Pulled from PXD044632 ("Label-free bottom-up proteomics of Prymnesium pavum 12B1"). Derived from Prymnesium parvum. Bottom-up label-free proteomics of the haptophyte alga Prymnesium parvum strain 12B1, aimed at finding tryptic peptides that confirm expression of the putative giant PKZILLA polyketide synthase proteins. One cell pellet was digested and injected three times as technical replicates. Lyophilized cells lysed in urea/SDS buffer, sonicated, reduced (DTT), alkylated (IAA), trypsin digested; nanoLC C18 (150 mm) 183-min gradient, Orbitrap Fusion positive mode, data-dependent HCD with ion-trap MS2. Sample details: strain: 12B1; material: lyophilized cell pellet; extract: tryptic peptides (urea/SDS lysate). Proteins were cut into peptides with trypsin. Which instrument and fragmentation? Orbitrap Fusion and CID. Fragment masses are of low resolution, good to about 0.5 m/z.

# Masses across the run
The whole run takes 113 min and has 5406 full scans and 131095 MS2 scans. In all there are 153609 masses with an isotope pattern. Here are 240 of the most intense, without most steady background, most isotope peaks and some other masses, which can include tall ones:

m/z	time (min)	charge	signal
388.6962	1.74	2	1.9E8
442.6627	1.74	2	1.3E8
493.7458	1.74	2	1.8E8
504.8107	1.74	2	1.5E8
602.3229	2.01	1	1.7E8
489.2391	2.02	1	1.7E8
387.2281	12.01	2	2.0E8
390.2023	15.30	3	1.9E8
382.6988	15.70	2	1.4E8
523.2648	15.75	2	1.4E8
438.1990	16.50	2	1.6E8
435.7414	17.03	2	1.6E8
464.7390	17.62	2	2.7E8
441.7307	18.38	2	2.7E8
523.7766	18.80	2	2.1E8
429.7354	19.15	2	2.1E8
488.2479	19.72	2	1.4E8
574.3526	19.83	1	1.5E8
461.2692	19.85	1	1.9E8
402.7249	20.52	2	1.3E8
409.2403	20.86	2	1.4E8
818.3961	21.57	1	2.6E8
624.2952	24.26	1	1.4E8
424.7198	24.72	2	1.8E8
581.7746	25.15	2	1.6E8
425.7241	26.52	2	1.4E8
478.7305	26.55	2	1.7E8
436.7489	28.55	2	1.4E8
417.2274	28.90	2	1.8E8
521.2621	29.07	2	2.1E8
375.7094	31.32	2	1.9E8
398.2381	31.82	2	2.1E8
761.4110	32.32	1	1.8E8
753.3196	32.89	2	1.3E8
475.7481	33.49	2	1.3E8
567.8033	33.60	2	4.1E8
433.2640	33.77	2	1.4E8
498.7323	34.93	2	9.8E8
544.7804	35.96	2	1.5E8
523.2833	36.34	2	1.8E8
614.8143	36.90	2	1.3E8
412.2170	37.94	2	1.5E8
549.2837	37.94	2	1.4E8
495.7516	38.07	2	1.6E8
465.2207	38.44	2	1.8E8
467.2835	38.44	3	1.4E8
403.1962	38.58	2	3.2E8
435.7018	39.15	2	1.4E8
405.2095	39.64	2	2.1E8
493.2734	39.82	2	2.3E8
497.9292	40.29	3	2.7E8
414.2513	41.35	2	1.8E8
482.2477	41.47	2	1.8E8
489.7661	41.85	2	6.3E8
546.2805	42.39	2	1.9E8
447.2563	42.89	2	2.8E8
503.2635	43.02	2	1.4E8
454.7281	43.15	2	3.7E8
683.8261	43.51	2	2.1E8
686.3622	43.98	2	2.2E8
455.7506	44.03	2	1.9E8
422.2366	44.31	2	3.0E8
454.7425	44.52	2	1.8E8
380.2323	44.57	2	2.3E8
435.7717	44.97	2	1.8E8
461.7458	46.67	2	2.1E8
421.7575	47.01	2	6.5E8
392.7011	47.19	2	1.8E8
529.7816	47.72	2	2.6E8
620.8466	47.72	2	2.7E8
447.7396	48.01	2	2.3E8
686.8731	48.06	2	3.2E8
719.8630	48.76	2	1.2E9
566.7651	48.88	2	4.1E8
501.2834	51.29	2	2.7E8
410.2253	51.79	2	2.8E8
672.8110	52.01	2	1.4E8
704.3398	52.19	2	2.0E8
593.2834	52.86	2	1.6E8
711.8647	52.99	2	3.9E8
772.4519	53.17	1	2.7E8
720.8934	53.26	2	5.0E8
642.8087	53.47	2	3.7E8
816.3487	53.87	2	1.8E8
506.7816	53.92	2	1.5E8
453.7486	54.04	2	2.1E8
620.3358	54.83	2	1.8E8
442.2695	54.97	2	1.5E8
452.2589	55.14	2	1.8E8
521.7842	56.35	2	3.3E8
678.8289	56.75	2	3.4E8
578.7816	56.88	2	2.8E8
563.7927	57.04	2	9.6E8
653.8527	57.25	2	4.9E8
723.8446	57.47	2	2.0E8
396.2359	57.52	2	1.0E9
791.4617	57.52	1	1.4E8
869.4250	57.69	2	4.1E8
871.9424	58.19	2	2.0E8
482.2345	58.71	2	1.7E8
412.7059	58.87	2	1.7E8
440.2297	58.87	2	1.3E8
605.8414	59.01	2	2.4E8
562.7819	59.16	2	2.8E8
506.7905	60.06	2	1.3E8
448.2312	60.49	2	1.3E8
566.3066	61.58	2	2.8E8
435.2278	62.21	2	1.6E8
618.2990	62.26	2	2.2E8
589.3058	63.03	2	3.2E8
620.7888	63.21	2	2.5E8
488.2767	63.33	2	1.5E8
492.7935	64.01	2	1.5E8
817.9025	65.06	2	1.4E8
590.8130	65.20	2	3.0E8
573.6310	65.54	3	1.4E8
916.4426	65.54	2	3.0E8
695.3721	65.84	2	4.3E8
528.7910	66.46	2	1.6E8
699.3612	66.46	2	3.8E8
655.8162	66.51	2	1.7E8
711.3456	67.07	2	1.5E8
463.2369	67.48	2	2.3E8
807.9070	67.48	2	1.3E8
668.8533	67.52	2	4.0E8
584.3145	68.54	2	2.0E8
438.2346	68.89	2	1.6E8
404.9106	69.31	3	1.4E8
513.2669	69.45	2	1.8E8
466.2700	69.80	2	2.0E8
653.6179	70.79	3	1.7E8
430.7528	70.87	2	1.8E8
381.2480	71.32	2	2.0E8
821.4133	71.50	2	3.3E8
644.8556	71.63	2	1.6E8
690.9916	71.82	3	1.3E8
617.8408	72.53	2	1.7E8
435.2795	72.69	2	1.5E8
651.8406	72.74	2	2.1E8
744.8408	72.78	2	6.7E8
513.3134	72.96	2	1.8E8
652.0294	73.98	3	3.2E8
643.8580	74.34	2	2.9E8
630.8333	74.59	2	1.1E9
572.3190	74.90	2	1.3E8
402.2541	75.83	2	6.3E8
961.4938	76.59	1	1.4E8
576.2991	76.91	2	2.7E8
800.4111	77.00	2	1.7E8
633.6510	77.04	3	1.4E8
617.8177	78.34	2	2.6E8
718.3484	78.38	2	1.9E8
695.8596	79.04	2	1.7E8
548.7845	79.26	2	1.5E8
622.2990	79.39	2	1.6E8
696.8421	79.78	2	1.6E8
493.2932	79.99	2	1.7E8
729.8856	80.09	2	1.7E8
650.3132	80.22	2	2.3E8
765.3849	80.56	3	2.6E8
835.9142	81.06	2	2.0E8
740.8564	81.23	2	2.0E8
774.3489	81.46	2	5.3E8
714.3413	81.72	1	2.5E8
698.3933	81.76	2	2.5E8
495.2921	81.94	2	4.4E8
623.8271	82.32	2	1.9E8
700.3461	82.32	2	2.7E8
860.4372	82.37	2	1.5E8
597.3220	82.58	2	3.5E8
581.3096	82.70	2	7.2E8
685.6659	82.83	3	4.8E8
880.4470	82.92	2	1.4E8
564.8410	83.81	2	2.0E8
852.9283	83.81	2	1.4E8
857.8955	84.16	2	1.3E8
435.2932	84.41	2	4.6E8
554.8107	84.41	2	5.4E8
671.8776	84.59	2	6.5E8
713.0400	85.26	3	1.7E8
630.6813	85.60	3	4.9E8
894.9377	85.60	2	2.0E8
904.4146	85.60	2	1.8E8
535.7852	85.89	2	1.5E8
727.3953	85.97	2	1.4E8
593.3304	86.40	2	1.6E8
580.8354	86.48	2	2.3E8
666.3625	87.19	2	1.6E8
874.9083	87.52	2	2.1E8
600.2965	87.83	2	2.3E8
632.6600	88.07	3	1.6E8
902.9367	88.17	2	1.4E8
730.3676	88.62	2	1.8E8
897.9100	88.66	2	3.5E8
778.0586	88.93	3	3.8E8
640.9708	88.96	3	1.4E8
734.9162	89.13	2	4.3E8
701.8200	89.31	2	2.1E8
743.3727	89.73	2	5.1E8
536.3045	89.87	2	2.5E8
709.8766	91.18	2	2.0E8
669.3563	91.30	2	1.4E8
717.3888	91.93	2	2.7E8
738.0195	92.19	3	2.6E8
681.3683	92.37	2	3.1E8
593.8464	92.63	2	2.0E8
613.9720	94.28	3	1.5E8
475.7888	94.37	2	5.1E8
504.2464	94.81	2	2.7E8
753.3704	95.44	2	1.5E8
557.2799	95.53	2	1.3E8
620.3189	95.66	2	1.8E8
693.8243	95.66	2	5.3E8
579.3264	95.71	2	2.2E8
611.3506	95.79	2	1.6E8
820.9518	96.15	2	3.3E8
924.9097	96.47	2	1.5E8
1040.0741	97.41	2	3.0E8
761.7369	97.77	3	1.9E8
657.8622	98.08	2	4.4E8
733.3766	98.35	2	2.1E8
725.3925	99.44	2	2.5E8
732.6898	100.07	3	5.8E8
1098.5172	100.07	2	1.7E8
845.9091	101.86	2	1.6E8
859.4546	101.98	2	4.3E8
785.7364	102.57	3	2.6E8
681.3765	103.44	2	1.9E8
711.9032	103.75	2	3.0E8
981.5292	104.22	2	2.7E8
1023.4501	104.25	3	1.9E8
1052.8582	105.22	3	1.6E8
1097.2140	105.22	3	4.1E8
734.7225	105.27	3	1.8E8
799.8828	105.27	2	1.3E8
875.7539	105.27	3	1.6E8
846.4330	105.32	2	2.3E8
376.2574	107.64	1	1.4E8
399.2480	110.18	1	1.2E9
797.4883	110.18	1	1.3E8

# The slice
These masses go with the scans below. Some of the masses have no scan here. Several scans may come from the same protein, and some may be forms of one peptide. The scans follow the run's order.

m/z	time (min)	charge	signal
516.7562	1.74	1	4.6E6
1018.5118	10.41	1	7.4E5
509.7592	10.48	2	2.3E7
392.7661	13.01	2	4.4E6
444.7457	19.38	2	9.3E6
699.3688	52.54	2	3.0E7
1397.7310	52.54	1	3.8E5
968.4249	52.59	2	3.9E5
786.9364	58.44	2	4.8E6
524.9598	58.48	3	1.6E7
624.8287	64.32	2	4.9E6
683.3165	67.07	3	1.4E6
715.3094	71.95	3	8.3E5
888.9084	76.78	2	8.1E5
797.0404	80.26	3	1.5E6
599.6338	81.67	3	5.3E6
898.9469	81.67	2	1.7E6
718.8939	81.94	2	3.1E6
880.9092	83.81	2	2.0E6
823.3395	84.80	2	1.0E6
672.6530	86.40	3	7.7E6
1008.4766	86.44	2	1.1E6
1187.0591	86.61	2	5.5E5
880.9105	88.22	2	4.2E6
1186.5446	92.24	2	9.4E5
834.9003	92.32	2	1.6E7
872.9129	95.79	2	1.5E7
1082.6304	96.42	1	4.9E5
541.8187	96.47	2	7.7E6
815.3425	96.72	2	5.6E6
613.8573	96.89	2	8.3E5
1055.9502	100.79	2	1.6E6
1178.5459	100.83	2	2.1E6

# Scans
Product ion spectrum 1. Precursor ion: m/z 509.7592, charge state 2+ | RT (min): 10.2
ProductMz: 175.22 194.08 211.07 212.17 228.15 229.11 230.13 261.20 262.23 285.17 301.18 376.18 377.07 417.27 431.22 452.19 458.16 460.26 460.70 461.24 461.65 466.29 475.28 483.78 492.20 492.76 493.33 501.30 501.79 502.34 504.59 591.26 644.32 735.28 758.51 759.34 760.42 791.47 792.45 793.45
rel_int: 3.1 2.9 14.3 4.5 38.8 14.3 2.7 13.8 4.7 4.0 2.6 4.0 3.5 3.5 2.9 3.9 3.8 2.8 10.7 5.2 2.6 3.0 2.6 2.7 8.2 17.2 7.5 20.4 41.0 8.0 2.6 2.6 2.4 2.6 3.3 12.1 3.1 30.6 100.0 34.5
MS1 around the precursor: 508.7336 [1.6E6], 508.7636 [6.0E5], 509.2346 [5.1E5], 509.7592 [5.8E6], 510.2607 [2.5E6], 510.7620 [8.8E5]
Putative peptide: VQGGSTIDNK [confident]
Peak annotations: 211.07: b2-NH3; 228.15: b2; 261.20: y2; 285.17: b3; 376.18: y3; 460.70: y9++; 758.51: b8; 791.47: y8

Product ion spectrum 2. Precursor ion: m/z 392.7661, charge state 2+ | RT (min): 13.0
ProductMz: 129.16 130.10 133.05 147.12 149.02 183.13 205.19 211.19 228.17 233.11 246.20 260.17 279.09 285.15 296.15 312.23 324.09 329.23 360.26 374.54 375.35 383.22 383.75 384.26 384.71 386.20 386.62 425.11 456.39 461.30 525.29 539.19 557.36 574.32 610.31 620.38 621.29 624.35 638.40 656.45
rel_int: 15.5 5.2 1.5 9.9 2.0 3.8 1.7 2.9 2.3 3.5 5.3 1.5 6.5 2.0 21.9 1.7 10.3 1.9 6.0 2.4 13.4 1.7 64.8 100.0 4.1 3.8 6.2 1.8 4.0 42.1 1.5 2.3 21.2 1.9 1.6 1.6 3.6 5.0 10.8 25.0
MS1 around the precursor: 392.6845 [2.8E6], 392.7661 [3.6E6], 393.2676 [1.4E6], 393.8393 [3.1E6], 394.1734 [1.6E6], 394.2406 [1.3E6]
Putative peptide: KVTPVLK [confident]
Peak annotations: 129.16: y1-H2O; 147.12: y1; 211.19: b2-NH3; 228.17: b2; 260.17: y2; 312.23: b3-NH3; 383.75: precursor-H2O++; 456.39: y4; 557.36: y5; 638.40: b6; 656.45: y6

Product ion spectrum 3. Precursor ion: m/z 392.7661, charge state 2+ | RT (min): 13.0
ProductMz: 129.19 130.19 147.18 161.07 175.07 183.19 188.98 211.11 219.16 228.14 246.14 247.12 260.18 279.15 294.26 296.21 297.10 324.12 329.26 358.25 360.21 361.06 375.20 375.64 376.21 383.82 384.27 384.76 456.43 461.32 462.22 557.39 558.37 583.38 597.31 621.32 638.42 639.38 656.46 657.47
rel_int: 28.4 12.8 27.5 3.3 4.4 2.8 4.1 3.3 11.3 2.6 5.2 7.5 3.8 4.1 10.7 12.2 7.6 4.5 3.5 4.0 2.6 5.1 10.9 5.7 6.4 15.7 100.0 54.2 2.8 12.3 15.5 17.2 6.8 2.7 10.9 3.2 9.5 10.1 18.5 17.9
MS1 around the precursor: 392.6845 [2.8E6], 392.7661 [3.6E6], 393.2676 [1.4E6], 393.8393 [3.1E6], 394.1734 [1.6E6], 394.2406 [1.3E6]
Same precursor as scan 2 and at about the same time. Recurring here: scan 2's b2, b6, y1, y2, y4, y5 and y6.
Putative peptide: KVTPVLK [confident]
Peak annotations: 129.19: y1-H2O; 147.18: y1; 211.11: b2-NH3; 228.14: b2; 260.18: y2; 329.26: b3; 383.82: precursor-H2O++; 456.43: y4; 557.39: y5; 558.37: y5 M+1; 621.32: b6-NH3; 638.42: b6; 639.38: y6-NH3; 656.46: y6

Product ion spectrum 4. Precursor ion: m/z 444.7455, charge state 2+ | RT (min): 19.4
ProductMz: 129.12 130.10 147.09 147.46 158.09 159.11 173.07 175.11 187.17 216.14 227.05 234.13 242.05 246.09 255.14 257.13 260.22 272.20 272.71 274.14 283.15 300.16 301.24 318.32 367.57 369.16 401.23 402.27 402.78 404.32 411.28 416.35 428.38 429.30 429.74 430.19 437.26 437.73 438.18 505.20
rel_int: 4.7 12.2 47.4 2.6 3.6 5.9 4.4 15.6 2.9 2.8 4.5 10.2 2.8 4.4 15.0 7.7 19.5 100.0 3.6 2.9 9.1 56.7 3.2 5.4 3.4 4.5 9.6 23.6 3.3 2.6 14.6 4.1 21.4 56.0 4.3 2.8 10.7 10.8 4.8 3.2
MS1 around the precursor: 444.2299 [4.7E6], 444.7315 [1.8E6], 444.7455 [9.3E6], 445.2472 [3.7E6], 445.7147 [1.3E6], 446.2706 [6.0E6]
Putative peptide: none found

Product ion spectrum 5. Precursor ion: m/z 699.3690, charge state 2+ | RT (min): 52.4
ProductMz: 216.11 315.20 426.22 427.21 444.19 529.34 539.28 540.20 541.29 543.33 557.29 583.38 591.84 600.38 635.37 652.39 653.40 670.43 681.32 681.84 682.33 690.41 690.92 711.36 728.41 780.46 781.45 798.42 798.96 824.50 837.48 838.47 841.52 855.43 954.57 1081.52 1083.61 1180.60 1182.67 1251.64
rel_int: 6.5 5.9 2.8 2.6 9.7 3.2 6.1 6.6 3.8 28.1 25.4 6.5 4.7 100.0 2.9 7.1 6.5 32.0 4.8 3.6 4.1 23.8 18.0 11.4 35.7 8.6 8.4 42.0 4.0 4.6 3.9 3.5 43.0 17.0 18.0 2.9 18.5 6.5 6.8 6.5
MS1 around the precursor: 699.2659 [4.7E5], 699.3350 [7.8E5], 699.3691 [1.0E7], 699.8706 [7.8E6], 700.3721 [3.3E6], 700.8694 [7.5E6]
Putative peptide: TNVEILQGPNNAK [confident]
Peak annotations: 216.11: b2; 426.22: b4-H2O; 444.19: b4; 529.34: a5; 539.28: b5-H2O; 540.20: b5-NH3; 543.33: y5; 557.29: b5; 591.84: y11++; 600.38: y6; 652.39: b6-H2O; 670.43: b6; 690.41: precursor-H2O++; 711.36: y7-NH3; 728.41: y7; 780.46: b7-H2O; 798.42: b7; 824.50: y8-NH3; 837.48: b8-H2O; 841.52: y8; 855.43: b8; 954.57: y9; 1083.61: y10; 1180.60: b11; 1182.67: y11; 1251.64: b12

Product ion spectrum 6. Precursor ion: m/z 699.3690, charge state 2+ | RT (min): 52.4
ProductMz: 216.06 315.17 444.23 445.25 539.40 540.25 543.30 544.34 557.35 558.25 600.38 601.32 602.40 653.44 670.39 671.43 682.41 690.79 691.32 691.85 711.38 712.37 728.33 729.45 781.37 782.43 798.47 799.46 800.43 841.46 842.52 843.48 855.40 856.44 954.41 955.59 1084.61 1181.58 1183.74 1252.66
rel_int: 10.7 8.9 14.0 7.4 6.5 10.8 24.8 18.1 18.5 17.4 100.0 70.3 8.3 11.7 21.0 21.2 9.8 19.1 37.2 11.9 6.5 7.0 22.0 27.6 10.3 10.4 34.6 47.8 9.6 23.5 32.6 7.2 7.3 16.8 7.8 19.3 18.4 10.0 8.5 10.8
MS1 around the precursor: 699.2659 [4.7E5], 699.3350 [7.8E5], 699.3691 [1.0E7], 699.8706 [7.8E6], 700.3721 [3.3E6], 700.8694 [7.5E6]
Same precursor as scan 5 and at about the same time. The peaks in common include scan 5's b6, b7, b8, y5, y6, y7, y8 and y9.
Putative peptide: TNVEILQGPNNAK [confident]
Peak annotations: 216.06: b2; 315.17: b3; 444.23: b4; 539.40: b5-H2O; 540.25: b5-NH3; 543.30: y5; 557.35: b5; 600.38: y6; 653.44: b6-NH3; 670.39: b6; 691.32: precursor-NH3++; 711.38: y7-NH3; 728.33: y7; 781.37: b7-NH3; 798.47: b7; 841.46: y8; 855.40: b8; 954.41: y9

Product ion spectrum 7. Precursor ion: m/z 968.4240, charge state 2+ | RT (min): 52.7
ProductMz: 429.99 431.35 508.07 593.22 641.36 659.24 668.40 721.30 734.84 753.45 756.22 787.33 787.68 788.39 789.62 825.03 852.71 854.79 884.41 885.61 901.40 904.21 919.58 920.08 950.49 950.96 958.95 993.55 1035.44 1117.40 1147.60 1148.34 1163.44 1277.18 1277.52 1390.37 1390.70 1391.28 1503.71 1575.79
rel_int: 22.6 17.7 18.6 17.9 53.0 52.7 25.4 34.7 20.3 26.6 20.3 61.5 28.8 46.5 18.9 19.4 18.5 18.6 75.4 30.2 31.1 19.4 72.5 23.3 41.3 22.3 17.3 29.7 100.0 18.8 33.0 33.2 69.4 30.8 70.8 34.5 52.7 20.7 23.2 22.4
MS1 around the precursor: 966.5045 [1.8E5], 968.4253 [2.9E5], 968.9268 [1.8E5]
Putative peptide: TDDTLLNQGQESSDADAR [fairly confident]
Peak annotations: 641.36: b6-H2O; 659.24: b6; 721.30: y7; 756.22: b7-NH3; 884.41: b8-NH3; 885.61: b8-NH3 M+1; 901.40: b8; 1035.44: y10; 1163.44: y11; 1277.52: y12; 1390.70: y13; 1503.71: y14; 1575.79: b15

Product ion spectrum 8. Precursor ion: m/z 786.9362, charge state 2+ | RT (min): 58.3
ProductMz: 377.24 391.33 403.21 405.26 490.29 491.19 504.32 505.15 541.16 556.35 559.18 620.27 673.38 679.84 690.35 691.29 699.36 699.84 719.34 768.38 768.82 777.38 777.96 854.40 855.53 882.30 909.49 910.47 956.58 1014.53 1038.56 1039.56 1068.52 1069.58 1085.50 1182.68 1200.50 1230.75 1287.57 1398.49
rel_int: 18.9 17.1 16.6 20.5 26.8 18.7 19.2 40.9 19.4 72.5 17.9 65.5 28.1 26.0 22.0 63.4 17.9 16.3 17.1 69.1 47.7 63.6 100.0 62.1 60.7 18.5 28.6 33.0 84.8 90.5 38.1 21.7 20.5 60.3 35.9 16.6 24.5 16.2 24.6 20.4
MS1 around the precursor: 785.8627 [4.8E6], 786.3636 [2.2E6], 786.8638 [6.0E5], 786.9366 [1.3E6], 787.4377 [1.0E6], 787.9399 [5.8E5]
Putative peptide: VQYILTSPDGRPVK [confident]
Peak annotations: 391.33: b3; 504.32: b4; 556.35: y5; 673.38: y12++; 690.35: a6; 768.38: y7; 777.96: precursor-H2O++; 855.53: y8; 956.58: y9; 1069.58: y10; 1182.68: y11; 1230.75: b11

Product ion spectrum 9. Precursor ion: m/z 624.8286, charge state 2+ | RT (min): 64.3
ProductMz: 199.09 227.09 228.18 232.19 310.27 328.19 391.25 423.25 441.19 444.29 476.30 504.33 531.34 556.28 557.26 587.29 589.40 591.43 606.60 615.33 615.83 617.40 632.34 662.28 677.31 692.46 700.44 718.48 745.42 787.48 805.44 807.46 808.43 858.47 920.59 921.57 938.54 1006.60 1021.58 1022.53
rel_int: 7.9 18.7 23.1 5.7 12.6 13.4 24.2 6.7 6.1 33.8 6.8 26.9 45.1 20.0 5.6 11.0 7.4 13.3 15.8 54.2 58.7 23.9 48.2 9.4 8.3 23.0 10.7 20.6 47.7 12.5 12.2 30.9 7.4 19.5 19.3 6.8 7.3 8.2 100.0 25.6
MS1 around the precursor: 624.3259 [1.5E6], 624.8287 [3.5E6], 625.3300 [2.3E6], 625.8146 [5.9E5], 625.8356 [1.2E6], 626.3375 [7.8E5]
Compared with scan 8, the neutral mass is about 324.22 Da lighter. Shared peaks include scan 8's b3 and b4. Shifted by that mass: that scan's y5 to 232.19 (y2 here), y7 to 444.29 (y4 here), y8 to 531.34 (y5 here), y9 to 632.34 (y6 here), y10 to 745.42 (y7 here).
Putative peptide: VQYILTSPDGR [confident]
Peak annotations: 228.18: b2; 232.19: y2; 391.25: b3; 444.29: y4; 476.30: a4; 504.33: b4; 531.34: y5; 589.40: a5; 615.83: precursor-H2O++; 617.40: b5; 632.34: y6; 700.44: b6-H2O; 718.48: b6; 745.42: y7; 787.48: b7-H2O; 805.44: b7; 858.47: y8; 1021.58: y9; 1022.53: y9 M+1

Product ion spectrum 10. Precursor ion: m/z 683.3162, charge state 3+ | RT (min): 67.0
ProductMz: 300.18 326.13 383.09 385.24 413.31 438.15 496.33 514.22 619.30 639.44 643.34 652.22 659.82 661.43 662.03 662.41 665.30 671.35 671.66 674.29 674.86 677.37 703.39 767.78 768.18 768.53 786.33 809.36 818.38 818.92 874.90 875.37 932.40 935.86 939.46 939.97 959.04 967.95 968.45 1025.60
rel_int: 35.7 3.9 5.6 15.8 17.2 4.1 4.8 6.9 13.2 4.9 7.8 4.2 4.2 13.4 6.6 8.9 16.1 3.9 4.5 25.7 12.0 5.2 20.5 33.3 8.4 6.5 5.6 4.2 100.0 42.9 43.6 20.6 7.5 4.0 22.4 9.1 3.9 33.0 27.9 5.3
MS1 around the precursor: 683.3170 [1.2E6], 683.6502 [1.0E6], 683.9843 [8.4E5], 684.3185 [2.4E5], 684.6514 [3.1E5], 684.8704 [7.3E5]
Putative peptide: IGEITENM(+15.99)FYTAPM(+15.99)KDR [fairly confident]
Peak annotations: 300.18: b3; 385.24: a4; 413.31: b4; 496.33: b5-H2O; 514.22: b5; 643.34: b6; 703.39: y11++; 767.78: y12++; 809.36: y13-H2O++; 818.38: y13++; 874.90: y14++; 939.46: y15++; 959.04: y16-H2O++; 967.95: y16++

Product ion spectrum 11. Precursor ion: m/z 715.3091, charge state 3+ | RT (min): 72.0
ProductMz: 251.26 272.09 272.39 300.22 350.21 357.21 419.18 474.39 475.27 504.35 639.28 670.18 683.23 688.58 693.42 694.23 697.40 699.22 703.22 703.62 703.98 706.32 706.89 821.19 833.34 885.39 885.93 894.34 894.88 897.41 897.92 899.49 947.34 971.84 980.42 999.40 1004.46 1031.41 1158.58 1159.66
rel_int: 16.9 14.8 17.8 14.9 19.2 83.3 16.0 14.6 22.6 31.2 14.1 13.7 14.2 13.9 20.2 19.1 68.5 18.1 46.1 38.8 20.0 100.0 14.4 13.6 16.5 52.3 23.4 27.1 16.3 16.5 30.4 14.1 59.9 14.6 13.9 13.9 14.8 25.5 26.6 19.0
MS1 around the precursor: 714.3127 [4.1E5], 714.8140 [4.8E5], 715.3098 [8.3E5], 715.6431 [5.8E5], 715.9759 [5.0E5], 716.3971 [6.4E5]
Putative peptide: C(+57.02)VHELSYDC(+57.02)M(+15.99)NGGTFPLK [fairly confident]
Peak annotations: 357.21: y3; 504.35: y4; 639.28: b5; 821.19: b14++; 833.34: y8; 885.39: b15-H2O++; 894.34: b15++; 980.42: y9; 999.40: b17++; 1004.46: b8

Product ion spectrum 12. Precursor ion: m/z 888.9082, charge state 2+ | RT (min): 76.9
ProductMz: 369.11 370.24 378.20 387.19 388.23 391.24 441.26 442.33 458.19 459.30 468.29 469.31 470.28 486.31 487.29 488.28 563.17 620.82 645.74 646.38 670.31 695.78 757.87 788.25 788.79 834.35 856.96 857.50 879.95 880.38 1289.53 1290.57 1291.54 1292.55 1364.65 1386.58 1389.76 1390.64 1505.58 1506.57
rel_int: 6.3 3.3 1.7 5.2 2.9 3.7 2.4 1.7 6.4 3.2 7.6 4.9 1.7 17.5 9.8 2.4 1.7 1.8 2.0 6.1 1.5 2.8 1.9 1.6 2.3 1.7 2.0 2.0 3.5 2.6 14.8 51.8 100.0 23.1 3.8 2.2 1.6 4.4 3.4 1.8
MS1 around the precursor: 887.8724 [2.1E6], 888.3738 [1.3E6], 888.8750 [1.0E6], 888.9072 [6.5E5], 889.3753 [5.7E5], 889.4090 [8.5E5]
Putative peptide: IGEITENM(+15.99)FYTAPM(+15.99)K [fairly confident]
Peak annotations: 391.24: y3; 486.31: a5; 879.95: precursor-H2O++; 1364.65: y11; 1386.58: b12

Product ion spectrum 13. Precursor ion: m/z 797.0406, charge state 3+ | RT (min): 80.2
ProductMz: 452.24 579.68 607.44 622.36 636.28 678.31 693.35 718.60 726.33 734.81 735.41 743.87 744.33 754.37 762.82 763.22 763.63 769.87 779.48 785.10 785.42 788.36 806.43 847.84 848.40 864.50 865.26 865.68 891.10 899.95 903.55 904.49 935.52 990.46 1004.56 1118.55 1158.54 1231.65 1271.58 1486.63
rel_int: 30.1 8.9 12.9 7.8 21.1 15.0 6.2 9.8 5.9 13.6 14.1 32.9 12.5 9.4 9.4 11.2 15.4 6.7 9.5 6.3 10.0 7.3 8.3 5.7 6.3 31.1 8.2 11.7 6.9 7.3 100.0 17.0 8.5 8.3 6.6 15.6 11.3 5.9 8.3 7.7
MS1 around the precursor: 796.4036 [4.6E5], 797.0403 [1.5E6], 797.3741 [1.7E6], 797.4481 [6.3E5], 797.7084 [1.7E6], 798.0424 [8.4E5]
Putative peptide: C(+57.02)GGSTQPYHAVINTPGAGWM(+15.99)IR [fairly confident]
Peak annotations: 452.24: y8++; 579.68: b11++; 607.44: y11-H2O++; 636.28: b12++; 678.31: y5; 693.35: b13++; 734.81: b14-H2O++; 743.87: b14++; 769.87: y14++; 788.36: y7-H2O; 806.43: y7; 891.10: y16-H2O++; 899.95: y16++; 903.55: y8; 904.49: y8 M+1; 1004.56: y9; 1118.55: y10; 1158.54: b11; 1231.65: y11; 1271.58: b12; 1486.63: b14

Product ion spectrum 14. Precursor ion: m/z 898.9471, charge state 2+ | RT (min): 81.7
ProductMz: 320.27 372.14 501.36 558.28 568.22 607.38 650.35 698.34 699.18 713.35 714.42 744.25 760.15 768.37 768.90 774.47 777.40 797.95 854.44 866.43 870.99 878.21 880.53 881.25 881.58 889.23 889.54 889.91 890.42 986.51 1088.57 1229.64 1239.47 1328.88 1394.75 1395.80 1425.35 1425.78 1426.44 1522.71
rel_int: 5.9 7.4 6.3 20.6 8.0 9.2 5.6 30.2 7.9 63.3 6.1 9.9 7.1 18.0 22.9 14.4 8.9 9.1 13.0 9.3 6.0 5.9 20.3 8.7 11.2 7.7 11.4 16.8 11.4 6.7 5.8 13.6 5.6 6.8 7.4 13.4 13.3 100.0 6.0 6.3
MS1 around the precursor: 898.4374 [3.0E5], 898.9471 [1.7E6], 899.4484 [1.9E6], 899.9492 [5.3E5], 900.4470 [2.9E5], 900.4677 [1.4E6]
Putative peptide: GWQPVNEELWGPEKK [confident]
Peak annotations: 372.14: b3; 501.36: y4; 558.28: y5; 568.22: b5; 713.35: y12++; 744.25: y6; 768.37: y13-H2O++; 777.40: y13++; 889.91: precursor-H2O++; 986.51: y8; 1229.64: y10; 1239.47: b10; 1328.88: y11; 1425.78: y12; 1522.71: b13

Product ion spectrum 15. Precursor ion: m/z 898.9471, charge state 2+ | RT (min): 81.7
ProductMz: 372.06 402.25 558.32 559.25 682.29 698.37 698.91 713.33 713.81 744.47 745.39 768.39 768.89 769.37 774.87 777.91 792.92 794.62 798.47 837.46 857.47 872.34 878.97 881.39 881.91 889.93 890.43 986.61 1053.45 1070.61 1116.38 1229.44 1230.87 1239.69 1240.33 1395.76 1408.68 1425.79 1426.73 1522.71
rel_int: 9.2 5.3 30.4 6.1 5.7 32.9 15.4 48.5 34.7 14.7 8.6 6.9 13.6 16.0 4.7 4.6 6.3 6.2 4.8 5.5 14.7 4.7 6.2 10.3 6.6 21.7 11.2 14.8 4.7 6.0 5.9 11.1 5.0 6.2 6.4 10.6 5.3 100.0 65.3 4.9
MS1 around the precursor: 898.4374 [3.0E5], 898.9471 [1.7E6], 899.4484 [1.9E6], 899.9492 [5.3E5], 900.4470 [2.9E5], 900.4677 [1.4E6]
Same precursor as scan 14 and at about the same time. Shared peaks include that scan's b10, b13, y5, y6, y8, y10, y12 and y12++.
Putative peptide: GWQPVNEELWGPEKK [confident]
Peak annotations: 372.06: b3; 558.32: y5; 559.25: y5 M+1; 682.29: b6; 713.33: y12++; 744.47: y6; 745.39: y6 M+1; 768.39: y13-H2O++; 857.47: y7; 889.93: precursor-H2O++; 986.61: y8; 1053.45: b9; 1229.44: y10; 1239.69: b10; 1408.68: y12-NH3; 1425.79: y12; 1426.73: y12 M+1; 1522.71: b13

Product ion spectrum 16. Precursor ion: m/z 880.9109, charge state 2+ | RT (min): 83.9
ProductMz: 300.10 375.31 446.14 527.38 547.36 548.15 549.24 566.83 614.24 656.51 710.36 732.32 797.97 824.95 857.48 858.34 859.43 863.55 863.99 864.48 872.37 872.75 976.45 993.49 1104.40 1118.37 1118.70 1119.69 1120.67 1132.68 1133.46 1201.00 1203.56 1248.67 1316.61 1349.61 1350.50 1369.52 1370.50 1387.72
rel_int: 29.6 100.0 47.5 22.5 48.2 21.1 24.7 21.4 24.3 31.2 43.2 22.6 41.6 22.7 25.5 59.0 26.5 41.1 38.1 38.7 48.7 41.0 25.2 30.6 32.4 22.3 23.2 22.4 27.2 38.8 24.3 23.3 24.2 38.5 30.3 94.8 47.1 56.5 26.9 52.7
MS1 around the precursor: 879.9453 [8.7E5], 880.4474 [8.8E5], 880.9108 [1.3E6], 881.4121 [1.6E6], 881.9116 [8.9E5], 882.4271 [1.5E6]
Putative peptide: IGEITENM(+15.99)FYTAPMK [confident]
Peak annotations: 300.10: b3; 375.31: y3; 446.14: y4; 547.36: y5; 710.36: y6; 857.48: y7; 872.75: precursor-NH3++; 1118.70: y9

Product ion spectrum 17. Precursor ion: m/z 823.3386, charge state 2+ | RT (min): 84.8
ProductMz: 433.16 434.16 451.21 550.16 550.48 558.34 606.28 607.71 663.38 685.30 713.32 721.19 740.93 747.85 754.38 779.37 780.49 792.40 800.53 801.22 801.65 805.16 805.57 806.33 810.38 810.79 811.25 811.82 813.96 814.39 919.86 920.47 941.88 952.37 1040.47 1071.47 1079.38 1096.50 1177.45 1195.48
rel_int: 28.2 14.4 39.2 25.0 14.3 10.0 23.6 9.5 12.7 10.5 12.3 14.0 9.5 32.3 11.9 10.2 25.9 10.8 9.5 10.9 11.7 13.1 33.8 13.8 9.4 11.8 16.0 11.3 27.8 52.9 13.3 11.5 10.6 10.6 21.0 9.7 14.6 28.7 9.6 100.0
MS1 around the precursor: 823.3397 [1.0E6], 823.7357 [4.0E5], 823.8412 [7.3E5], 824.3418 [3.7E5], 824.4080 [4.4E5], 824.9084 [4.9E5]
Putative peptide: EYNAQDDM(+15.99)IVGGNGF [fairly confident]
Peak annotations: 433.16: y5-H2O; 451.21: y5; 550.16: y6; 606.28: b5; 663.38: y7; 721.19: b6; 810.38: y8; 814.39: precursor-H2O++; 1040.47: y10; 1079.38: b9-NH3; 1096.50: b9; 1177.45: b10-H2O; 1195.48: b10

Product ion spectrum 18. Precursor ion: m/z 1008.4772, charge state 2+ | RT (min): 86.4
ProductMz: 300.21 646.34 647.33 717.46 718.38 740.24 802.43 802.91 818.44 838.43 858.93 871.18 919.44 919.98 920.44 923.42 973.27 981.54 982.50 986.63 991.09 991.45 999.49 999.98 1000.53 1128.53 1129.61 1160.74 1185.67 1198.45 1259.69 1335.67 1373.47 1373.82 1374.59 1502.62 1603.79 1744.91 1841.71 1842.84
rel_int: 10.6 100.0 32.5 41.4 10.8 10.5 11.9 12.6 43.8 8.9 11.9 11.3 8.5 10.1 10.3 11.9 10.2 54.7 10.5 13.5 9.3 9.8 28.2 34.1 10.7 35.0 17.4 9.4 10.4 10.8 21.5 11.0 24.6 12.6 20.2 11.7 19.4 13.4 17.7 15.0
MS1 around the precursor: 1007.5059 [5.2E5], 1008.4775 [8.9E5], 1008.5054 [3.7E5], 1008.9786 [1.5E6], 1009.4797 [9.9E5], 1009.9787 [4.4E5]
Relative to scan 10, the neutral mass is about 31.99 Da lighter. Shared peaks include that scan's b3. Shifted by that mass, divided by the ion's charge: scan 10's y13++ to 802.43, y14++ to 858.93, y15++ to 923.42.
Putative peptide: IGEITENMFYTAPMKDR [confident]
Peak annotations: 300.21: b3; 646.34: y5; 647.33: y5 M+1; 717.46: y6; 718.38: y6 M+1; 740.24: b7-NH3; 802.43: y13++; 818.44: y7; 858.93: y14++; 923.42: y15++; 981.54: y8; 982.50: y8 M+1; 999.49: precursor-H2O++; 1128.53: y9; 1129.61: y9 M+1; 1198.45: b10; 1259.69: y10; 1373.47: y11; 1502.62: y12; 1603.79: y13; 1841.71: b16; 1842.84: b16 M+1

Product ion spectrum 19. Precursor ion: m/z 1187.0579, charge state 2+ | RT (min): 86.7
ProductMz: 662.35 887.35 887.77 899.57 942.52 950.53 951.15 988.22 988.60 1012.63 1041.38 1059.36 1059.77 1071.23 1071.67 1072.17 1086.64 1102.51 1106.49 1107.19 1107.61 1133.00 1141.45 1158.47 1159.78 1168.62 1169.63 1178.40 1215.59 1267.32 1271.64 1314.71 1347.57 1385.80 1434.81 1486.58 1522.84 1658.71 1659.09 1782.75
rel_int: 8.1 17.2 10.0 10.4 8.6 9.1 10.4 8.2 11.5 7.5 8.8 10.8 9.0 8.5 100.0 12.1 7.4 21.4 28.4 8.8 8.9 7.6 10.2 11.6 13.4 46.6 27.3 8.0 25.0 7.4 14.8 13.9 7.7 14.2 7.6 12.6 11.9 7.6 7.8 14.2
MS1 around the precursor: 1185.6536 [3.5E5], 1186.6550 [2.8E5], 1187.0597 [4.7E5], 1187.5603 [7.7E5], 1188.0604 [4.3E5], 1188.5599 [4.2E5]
Compared with scan 13, this peptide measures about 16.00 Da lighter. Shared peaks include scan 13's b11, b12 and b14. Shifted by that mass: scan 13's y5 to 662.35, y8 to 887.35, y9 to 988.60, y10 to 1102.51, y11 to 1215.59.
Putative peptide: C(+57.02)GGSTQPYHAVINTPGAGWMIR [fairly confident]
Peak annotations: 662.35: y5; 887.35: y8; 988.22: b9; 988.60: y9; 1041.38: b10-H2O; 1059.36: b10; 1102.51: y10; 1107.19: y21++; 1141.45: b11-NH3; 1158.47: b11; 1215.59: y11; 1271.64: b12; 1314.71: y12; 1385.80: y13; 1486.58: b14; 1522.84: y14; 1782.75: y16

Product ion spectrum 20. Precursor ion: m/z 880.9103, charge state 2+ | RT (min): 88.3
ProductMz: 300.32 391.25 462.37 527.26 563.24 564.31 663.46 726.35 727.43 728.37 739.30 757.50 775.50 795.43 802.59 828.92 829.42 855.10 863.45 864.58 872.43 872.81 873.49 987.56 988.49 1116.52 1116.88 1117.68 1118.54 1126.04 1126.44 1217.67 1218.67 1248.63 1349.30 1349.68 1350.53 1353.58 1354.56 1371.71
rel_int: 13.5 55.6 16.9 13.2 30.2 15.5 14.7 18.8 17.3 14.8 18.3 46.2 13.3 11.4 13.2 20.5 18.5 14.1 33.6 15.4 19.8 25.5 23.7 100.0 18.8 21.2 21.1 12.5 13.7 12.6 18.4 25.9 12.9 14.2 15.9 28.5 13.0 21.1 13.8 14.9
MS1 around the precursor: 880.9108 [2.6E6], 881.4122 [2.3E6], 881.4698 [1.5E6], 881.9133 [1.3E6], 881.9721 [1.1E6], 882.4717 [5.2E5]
Compared with scan 18, this peptide measures about 255.13 Da lighter. Recurring here: scan 18's b3. Moved by the same mass: scan 18's y5 to 391.25 (y3 here), y6 to 462.37 (y4 here), y7 to 563.24 (y5 here), y8 to 726.35 (y6 here), y9 to 873.49 (y7 here).
Putative peptide: IGEITENMFYTAPM(+15.99)K [confident]
Peak annotations: 300.32: b3; 391.25: y3; 462.37: y4; 563.24: y5; 726.35: y6; 739.30: b7-H2O; 757.50: b7; 873.49: y7; 987.56: y8-NH3; 988.49: y8-NH3 M+1; 1118.54: y9; 1353.58: b12-NH3; 1354.56: b12-NH3 M+1

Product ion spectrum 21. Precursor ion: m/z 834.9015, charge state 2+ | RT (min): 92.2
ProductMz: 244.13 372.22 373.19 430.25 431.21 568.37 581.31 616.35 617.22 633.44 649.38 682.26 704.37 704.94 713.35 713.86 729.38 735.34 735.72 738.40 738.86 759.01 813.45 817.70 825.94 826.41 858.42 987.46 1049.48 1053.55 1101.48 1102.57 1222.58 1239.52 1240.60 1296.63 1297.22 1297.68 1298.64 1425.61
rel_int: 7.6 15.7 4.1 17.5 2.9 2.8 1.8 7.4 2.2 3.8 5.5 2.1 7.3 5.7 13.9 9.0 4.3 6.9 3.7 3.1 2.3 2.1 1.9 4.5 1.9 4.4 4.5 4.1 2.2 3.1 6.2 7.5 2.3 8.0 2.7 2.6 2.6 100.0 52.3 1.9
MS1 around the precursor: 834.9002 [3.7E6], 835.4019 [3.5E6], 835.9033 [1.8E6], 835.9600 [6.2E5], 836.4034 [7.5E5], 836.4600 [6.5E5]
Against scan 14, this peptide measures about 128.09 Da lighter. Shared peaks include scan 14's b3, b5 and b10. Moved by the same mass: scan 14's y4 to 373.19 (y3 here), y5 to 430.25 (y4 here), y6 to 616.35 (y5 here), y8 to 858.42 (y7 here), y10 to 1101.48 (y9 here).
Putative peptide: GWQPVNEELWGPEK [confident]
Peak annotations: 244.13: b2; 372.22: b3; 373.19: y3; 430.25: y4; 431.21: y4 M+1; 568.37: b5; 616.35: y5; 617.22: y5 M+1; 649.38: y11++; 682.26: b6; 704.37: y12-H2O++; 713.35: y12++; 729.38: y6; 858.42: y7; 987.46: y8; 1053.55: b9; 1101.48: y9; 1222.58: b10-NH3; 1239.52: b10; 1240.60: b10 M+1; 1296.63: b11; 1297.68: y11; 1298.64: y11 M+1; 1425.61: y12

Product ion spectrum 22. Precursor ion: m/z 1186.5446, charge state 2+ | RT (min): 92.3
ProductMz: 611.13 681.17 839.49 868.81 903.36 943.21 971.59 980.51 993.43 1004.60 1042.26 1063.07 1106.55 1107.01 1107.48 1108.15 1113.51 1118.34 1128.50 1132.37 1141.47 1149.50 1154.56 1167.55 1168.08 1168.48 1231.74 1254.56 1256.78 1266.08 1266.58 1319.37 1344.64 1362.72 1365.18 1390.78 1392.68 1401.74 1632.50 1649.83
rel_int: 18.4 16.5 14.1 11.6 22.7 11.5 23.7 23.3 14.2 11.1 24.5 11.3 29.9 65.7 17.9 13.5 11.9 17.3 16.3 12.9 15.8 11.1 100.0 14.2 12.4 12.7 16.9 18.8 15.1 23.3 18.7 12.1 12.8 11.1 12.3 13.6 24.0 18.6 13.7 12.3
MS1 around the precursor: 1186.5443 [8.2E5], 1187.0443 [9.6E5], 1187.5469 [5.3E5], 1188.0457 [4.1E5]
Putative peptide: C(+39.99)GGSTQPYHAVINTPGAGWM(+15.99)IR [doubtful]; or C(+39.99)GGSTQPYHAVINTP(+15.99)GAGWMIR [doubtful]
Same sequence; the site is what is uncertain.
Peak annotations under the best match: 903.36: y8; 971.59: b9; 1004.60: y9; 1042.26: b10; 1113.51: a11; 1118.34: y10; 1141.47: b11; 1231.74: y11; 1254.56: b12; 1401.74: y13

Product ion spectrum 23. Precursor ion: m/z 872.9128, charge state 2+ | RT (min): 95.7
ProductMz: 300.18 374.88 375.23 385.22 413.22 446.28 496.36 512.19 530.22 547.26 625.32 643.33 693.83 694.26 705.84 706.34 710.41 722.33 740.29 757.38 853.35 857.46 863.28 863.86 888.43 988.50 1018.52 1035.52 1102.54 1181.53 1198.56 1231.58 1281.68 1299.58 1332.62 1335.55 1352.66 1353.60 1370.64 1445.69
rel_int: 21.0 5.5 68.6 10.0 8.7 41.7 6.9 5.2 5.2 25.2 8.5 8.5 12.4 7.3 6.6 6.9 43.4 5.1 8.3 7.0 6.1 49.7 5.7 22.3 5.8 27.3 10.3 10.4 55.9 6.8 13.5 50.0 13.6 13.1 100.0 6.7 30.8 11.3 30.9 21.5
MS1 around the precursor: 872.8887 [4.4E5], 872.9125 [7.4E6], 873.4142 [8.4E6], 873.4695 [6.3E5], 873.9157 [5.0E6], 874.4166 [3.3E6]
Against scan 20, this peptide measures about 16.00 Da lighter. The peaks in common include scan 20's b3 and b7. Moved by the same mass: scan 20's y3 to 375.23, y4 to 446.28, y5 to 547.26, y6 to 710.41, y7 to 857.46.
Putative peptide: IGEITENMFYTAPMK [confident]
Peak annotations: 300.18: b3; 375.23: y3; 385.22: a4; 413.22: b4; 446.28: y4; 496.36: b5-H2O; 530.22: y5-NH3; 547.26: y5; 625.32: b6-H2O; 643.33: b6; 710.41: y6; 740.29: b7-NH3; 757.38: b7; 857.46: y7; 863.86: precursor-H2O++; 888.43: b8; 988.50: y8; 1018.52: b9-NH3; 1035.52: b9; 1102.54: y9; 1181.53: b10-NH3; 1198.56: b10; 1231.58: y10; 1281.68: b11-H2O; 1299.58: b11; 1332.62: y11; 1352.66: b12-H2O; 1370.64: b12; 1445.69: y12

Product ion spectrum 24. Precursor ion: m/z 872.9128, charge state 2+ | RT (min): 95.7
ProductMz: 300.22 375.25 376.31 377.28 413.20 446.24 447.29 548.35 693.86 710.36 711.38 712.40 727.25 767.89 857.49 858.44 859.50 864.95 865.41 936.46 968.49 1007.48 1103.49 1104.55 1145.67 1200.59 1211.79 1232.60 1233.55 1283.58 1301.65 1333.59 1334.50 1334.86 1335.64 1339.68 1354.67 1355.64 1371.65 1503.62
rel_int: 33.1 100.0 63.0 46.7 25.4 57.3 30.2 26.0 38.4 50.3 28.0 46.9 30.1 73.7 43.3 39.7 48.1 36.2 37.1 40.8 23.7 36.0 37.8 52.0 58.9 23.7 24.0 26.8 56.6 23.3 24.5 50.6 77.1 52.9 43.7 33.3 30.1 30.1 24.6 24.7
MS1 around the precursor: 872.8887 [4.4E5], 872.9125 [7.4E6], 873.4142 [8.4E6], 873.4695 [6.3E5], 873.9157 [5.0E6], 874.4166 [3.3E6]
The same precursor as scan 23 and at about the same time. The peaks in common include scan 23's b3, b4, y3, y4, y6 and y7.
Putative peptide: IGEITENMFYTAPMK [fairly confident]
Peak annotations: 300.22: b3; 375.25: y3; 413.20: b4; 446.24: y4; 710.36: y6; 711.38: y6 M+1; 857.49: y7

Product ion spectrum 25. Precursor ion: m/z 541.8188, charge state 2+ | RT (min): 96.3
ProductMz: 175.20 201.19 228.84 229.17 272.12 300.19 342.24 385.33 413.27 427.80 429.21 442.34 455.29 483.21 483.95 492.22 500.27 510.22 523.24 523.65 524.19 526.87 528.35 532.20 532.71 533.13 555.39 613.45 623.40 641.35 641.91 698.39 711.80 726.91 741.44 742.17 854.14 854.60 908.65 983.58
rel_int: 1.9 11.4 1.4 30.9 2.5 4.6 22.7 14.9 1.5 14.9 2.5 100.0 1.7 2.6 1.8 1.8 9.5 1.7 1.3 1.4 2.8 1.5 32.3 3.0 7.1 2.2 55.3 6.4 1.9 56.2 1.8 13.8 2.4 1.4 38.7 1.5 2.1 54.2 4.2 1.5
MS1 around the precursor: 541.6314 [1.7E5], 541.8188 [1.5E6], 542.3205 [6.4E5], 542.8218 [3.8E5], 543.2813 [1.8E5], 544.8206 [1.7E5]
Putative peptide: VELWIGPIR [confident]
Peak annotations: 175.20: y1; 201.19: a2; 229.17: b2; 342.24: b3; 385.33: y3; 427.80: y7++; 442.34: y4; 500.27: a4; 528.35: b4; 532.71: precursor-H2O++; 555.39: y5; 613.45: a5; 623.40: b5-H2O; 641.35: b5; 698.39: b6; 741.44: y6; 854.60: y7; 908.65: b8

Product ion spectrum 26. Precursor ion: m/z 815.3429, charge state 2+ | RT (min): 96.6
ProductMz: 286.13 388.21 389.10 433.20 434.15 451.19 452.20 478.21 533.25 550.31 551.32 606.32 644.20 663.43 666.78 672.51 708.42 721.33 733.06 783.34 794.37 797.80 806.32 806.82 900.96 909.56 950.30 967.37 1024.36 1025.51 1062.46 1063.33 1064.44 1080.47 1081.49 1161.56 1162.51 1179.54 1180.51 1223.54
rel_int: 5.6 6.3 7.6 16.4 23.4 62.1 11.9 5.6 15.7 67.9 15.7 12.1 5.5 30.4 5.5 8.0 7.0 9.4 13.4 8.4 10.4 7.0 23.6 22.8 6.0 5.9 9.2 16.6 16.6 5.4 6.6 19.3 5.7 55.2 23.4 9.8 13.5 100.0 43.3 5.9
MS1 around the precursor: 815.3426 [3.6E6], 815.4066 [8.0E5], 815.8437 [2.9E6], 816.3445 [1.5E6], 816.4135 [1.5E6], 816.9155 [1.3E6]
Against scan 17, the neutral mass is about 15.99 Da lighter. The peaks in common include scan 17's b5, b6, y5, y6 and y7. Shifted by that mass: that scan's b9 to 1080.47, b10 to 1179.54, y8 to 794.37, y10 to 1024.36.
Putative peptide: EYNAQDDMIVGGNGF [confident]
Peak annotations: 389.10: b3-H2O; 433.20: y5-H2O; 434.15: y5-NH3; 451.19: y5; 452.20: y5 M+1; 478.21: b4; 533.25: y6-NH3; 550.31: y6; 551.32: y6 M+1; 606.32: b5; 663.43: y7; 721.33: b6; 794.37: y8; 806.32: precursor-H2O++; 909.56: y9; 950.30: b8-NH3; 967.37: b8; 1024.36: y10; 1025.51: y10 M+1; 1062.46: b9-H2O; 1080.47: b9; 1081.49: b9 M+1; 1161.56: b10-H2O; 1162.51: b10-NH3; 1179.54: b10; 1180.51: b10 M+1; 1223.54: y12

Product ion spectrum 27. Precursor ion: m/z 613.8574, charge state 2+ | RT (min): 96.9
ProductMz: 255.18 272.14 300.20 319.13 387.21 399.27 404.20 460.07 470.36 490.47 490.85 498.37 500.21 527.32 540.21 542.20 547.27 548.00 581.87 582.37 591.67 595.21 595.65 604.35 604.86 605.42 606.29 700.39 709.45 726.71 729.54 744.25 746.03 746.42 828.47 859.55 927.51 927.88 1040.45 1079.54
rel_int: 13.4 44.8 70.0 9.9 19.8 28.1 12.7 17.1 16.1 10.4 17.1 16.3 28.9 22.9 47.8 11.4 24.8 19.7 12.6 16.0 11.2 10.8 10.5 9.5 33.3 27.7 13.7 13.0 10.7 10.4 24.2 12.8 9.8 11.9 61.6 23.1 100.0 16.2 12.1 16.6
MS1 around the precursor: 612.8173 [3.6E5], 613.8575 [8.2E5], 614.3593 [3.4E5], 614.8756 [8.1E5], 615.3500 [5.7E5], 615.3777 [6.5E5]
Putative peptide: WLVVDSGPLIK [confident]
Peak annotations: 272.14: a2; 300.20: b2; 399.27: b3; 470.36: y4; 498.37: b4; 527.32: y5; 604.86: precursor-H2O++; 700.39: b6; 729.54: y7; 828.47: y8; 927.51: y9

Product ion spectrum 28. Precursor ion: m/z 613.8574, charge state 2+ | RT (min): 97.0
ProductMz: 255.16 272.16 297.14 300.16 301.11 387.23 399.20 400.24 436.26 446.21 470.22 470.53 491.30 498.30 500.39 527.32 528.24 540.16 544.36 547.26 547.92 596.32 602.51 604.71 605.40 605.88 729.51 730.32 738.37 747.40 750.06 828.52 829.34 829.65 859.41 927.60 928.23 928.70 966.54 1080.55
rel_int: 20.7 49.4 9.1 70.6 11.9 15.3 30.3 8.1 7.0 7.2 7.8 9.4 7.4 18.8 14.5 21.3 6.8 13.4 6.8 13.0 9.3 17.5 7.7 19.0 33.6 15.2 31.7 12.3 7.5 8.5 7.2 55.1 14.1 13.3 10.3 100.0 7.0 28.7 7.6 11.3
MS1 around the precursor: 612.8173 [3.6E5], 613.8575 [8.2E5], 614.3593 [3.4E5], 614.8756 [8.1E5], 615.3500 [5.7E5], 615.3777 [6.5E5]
Same precursor as scan 27 and at about the same time. Recurring here: scan 27's b2, b3, b4, y5, y7, y8 and y9.
Putative peptide: WLVVDSGPLIK [confident]
Peak annotations: 272.16: a2; 300.16: b2; 399.20: b3; 400.24: b3 M+1; 498.30: b4; 527.32: y5; 528.24: y5 M+1; 596.32: y6-H2O or b5-NH3; 604.71: precursor-H2O++; 729.51: y7; 730.32: y7 M+1; 828.52: y8; 829.34: y8 M+1; 927.60: y9; 1080.55: b10

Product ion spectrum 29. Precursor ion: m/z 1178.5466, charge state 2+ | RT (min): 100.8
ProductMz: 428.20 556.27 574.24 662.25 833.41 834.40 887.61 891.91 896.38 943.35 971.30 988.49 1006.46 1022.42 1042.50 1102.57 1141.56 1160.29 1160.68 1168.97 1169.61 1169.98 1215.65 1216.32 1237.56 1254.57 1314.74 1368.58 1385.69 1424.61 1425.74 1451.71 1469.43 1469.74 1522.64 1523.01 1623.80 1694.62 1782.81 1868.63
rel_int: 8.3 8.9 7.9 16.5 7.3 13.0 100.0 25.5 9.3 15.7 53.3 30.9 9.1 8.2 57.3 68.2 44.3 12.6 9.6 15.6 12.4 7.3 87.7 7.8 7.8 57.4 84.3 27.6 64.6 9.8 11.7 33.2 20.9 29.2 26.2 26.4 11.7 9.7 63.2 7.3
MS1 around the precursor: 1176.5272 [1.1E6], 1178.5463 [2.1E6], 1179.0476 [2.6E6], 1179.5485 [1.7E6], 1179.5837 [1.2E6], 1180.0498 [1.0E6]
Putative peptide: C(+57.02)GGSTQ(-17.03)PYHAVINTPGAGWMIR [doubtful]
Peak annotations: 556.27: b6-H2O; 574.24: b6; 662.25: y5; 834.40: b8; 887.61: y8; 891.91: y16++; 943.35: a9; 971.30: b9; 988.49: y9; 1042.50: b10; 1102.57: y10; 1141.56: b11; 1169.61: precursor-H2O++; 1215.65: y11; 1237.56: b12-NH3; 1254.57: b12; 1314.74: y12; 1368.58: b13; 1385.69: y13; 1451.71: b14-H2O; 1469.74: b14; 1523.01: y14; 1623.80: b16; 1694.62: b17; 1782.81: y16

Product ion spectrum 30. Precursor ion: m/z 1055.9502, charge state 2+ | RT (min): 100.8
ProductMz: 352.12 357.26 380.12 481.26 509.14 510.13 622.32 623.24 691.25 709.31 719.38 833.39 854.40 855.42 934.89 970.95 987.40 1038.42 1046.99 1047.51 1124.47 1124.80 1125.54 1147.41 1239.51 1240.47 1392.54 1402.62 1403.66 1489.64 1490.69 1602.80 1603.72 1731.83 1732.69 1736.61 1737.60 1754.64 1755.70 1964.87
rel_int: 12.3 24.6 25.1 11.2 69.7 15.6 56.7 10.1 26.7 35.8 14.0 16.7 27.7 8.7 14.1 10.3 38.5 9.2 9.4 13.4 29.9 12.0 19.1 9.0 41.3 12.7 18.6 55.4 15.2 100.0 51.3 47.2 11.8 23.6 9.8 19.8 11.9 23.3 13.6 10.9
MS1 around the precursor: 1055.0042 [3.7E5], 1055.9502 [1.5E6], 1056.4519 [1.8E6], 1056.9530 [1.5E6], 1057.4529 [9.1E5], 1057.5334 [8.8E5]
Putative peptide: C(+39.99)VHELSYDC(+57.02)MNGGTFPLK [leaning]
Peak annotations: 352.12: a3; 357.26: y3; 380.12: b3; 481.26: a4; 509.14: b4; 510.13: b4 M+1; 622.32: b5; 623.24: b5 M+1; 691.25: b6-H2O; 709.31: b6; 719.38: y7; 833.39: y8; 854.40: b7-H2O; 855.42: b7-H2O M+1; 934.89: y16++; 987.40: b8; 1046.99: precursor-H2O++; 1124.47: y10; 1147.41: b9; 1239.51: y11; 1240.47: y11 M+1; 1392.54: b11; 1402.62: y12; 1403.66: y12 M+1; 1489.64: y13; 1490.69: y13 M+1; 1602.80: y14; 1603.72: y14 M+1; 1731.83: y15; 1732.69: y15 M+1; 1736.61: b15-H2O; 1754.64: b15; 1755.70: b15 M+1; 1964.87: b17

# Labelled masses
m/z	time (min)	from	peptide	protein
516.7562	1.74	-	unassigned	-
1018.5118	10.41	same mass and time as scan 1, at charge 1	VQGGSTIDNK	Uncharacterized protein (A0AB34JZH5)
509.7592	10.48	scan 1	VQGGSTIDNK	Uncharacterized protein (A0AB34JZH5)
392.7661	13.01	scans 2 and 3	KVTPVLK	Uncharacterized protein (A0AB34JZH5)
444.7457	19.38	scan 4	unassigned	-
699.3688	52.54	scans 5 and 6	TNVEILQGPNNAK	Uncharacterized protein (A0AB34JZH5)
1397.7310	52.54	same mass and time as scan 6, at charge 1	TNVEILQGPNNAK	Uncharacterized protein (A0AB34JZH5)
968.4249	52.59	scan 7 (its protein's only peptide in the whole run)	TDDTLLNQGQESSDADAR	ADP,ATP carrier protein (A0AB34JGC1) (rests on one peptide)
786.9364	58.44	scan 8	VQYILTSPDGRPVK	Uncharacterized protein (A0AB34JZH5)
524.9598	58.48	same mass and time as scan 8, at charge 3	VQYILTSPDGRPVK	Uncharacterized protein (A0AB34JZH5)
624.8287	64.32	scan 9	VQYILTSPDGR	Uncharacterized protein (A0AB34JZH5)
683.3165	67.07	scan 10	IGEITENM(+15.99)FYTAPM(+15.99)KDR	Uncharacterized protein (A0AB34JZH5)
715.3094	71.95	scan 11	C(+57.02)VHELSYDC(+57.02)M(+15.99)NGGTFPLK	Uncharacterized protein (A0AB34JZH5)
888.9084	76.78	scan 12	IGEITENM(+15.99)FYTAPM(+15.99)K	Uncharacterized protein (A0AB34JZH5)
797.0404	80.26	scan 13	C(+57.02)GGSTQPYHAVINTPGAGWM(+15.99)IR	Uncharacterized protein (A0AB34JZH5)
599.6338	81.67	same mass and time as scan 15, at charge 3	GWQPVNEELWGPEKK	Uncharacterized protein (A0AB34JZH5)
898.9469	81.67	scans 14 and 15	GWQPVNEELWGPEKK	Uncharacterized protein (A0AB34JZH5)
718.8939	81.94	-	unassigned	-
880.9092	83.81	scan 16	IGEITENM(+15.99)FYTAPMK	Uncharacterized protein (A0AB34JZH5)
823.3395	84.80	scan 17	EYNAQDDM(+15.99)IVGGNGF	Uncharacterized protein (A0AB34JZH5)
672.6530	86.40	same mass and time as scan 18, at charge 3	IGEITENMFYTAPMKDR	Uncharacterized protein (A0AB34JZH5)
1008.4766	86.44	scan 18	IGEITENMFYTAPMKDR	Uncharacterized protein (A0AB34JZH5)
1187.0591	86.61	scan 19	C(+57.02)GGSTQPYHAVINTPGAGWMIR	Uncharacterized protein (A0AB34JZH5)
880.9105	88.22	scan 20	IGEITENMFYTAPM(+15.99)K	Uncharacterized protein (A0AB34JZH5)
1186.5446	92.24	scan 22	C(+39.99)GGSTQPYHAVINTPGAGWM(+15.99)IR (only a guess)	Uncharacterized protein (A0AB34JZH5), if the peptide is right
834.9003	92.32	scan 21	GWQPVNEELWGPEK	Uncharacterized protein (A0AB34JZH5)
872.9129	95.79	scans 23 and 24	IGEITENMFYTAPMK	Uncharacterized protein (A0AB34JZH5)
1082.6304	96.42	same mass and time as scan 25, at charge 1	VELWIGPIR	Uncharacterized protein (A0AB34JZH5)
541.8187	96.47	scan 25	VELWIGPIR	Uncharacterized protein (A0AB34JZH5)
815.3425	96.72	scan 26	EYNAQDDMIVGGNGF	Uncharacterized protein (A0AB34JZH5)
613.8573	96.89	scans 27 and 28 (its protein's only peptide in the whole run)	WLVVDSGPLIK	20S-pre-rRNA D-site endonuclease NOB1 (A0AB34K989) (rests on one peptide)
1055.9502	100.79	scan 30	C(+39.99)VHELSYDC(+57.02)MNGGTFPLK (uncertain)	Uncharacterized protein (A0AB34JZH5), if the peptide is right
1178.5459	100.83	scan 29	C(+57.02)GGSTQ(-17.03)PYHAVINTPGAGWMIR (only a guess)	Uncharacterized protein (A0AB34JZH5), if the peptide is right

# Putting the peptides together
- Scans 1, 2, 3, 5, 6, 8, 9, 10, 11, 12, 13, 14, 15, 16, 17, 18, 19, 20, 21, 23, 24, 25 and 26: 13 peptides of Uncharacterized protein (AB1Y20_020492, A0AB34JZH5). These scans cover residues 79-93, 116-129, 132-158, 165-171, 197-223, 255-267, 274-295 and 319-333 of its 333 residues. Scans 22, 29 and 30 may belong here too.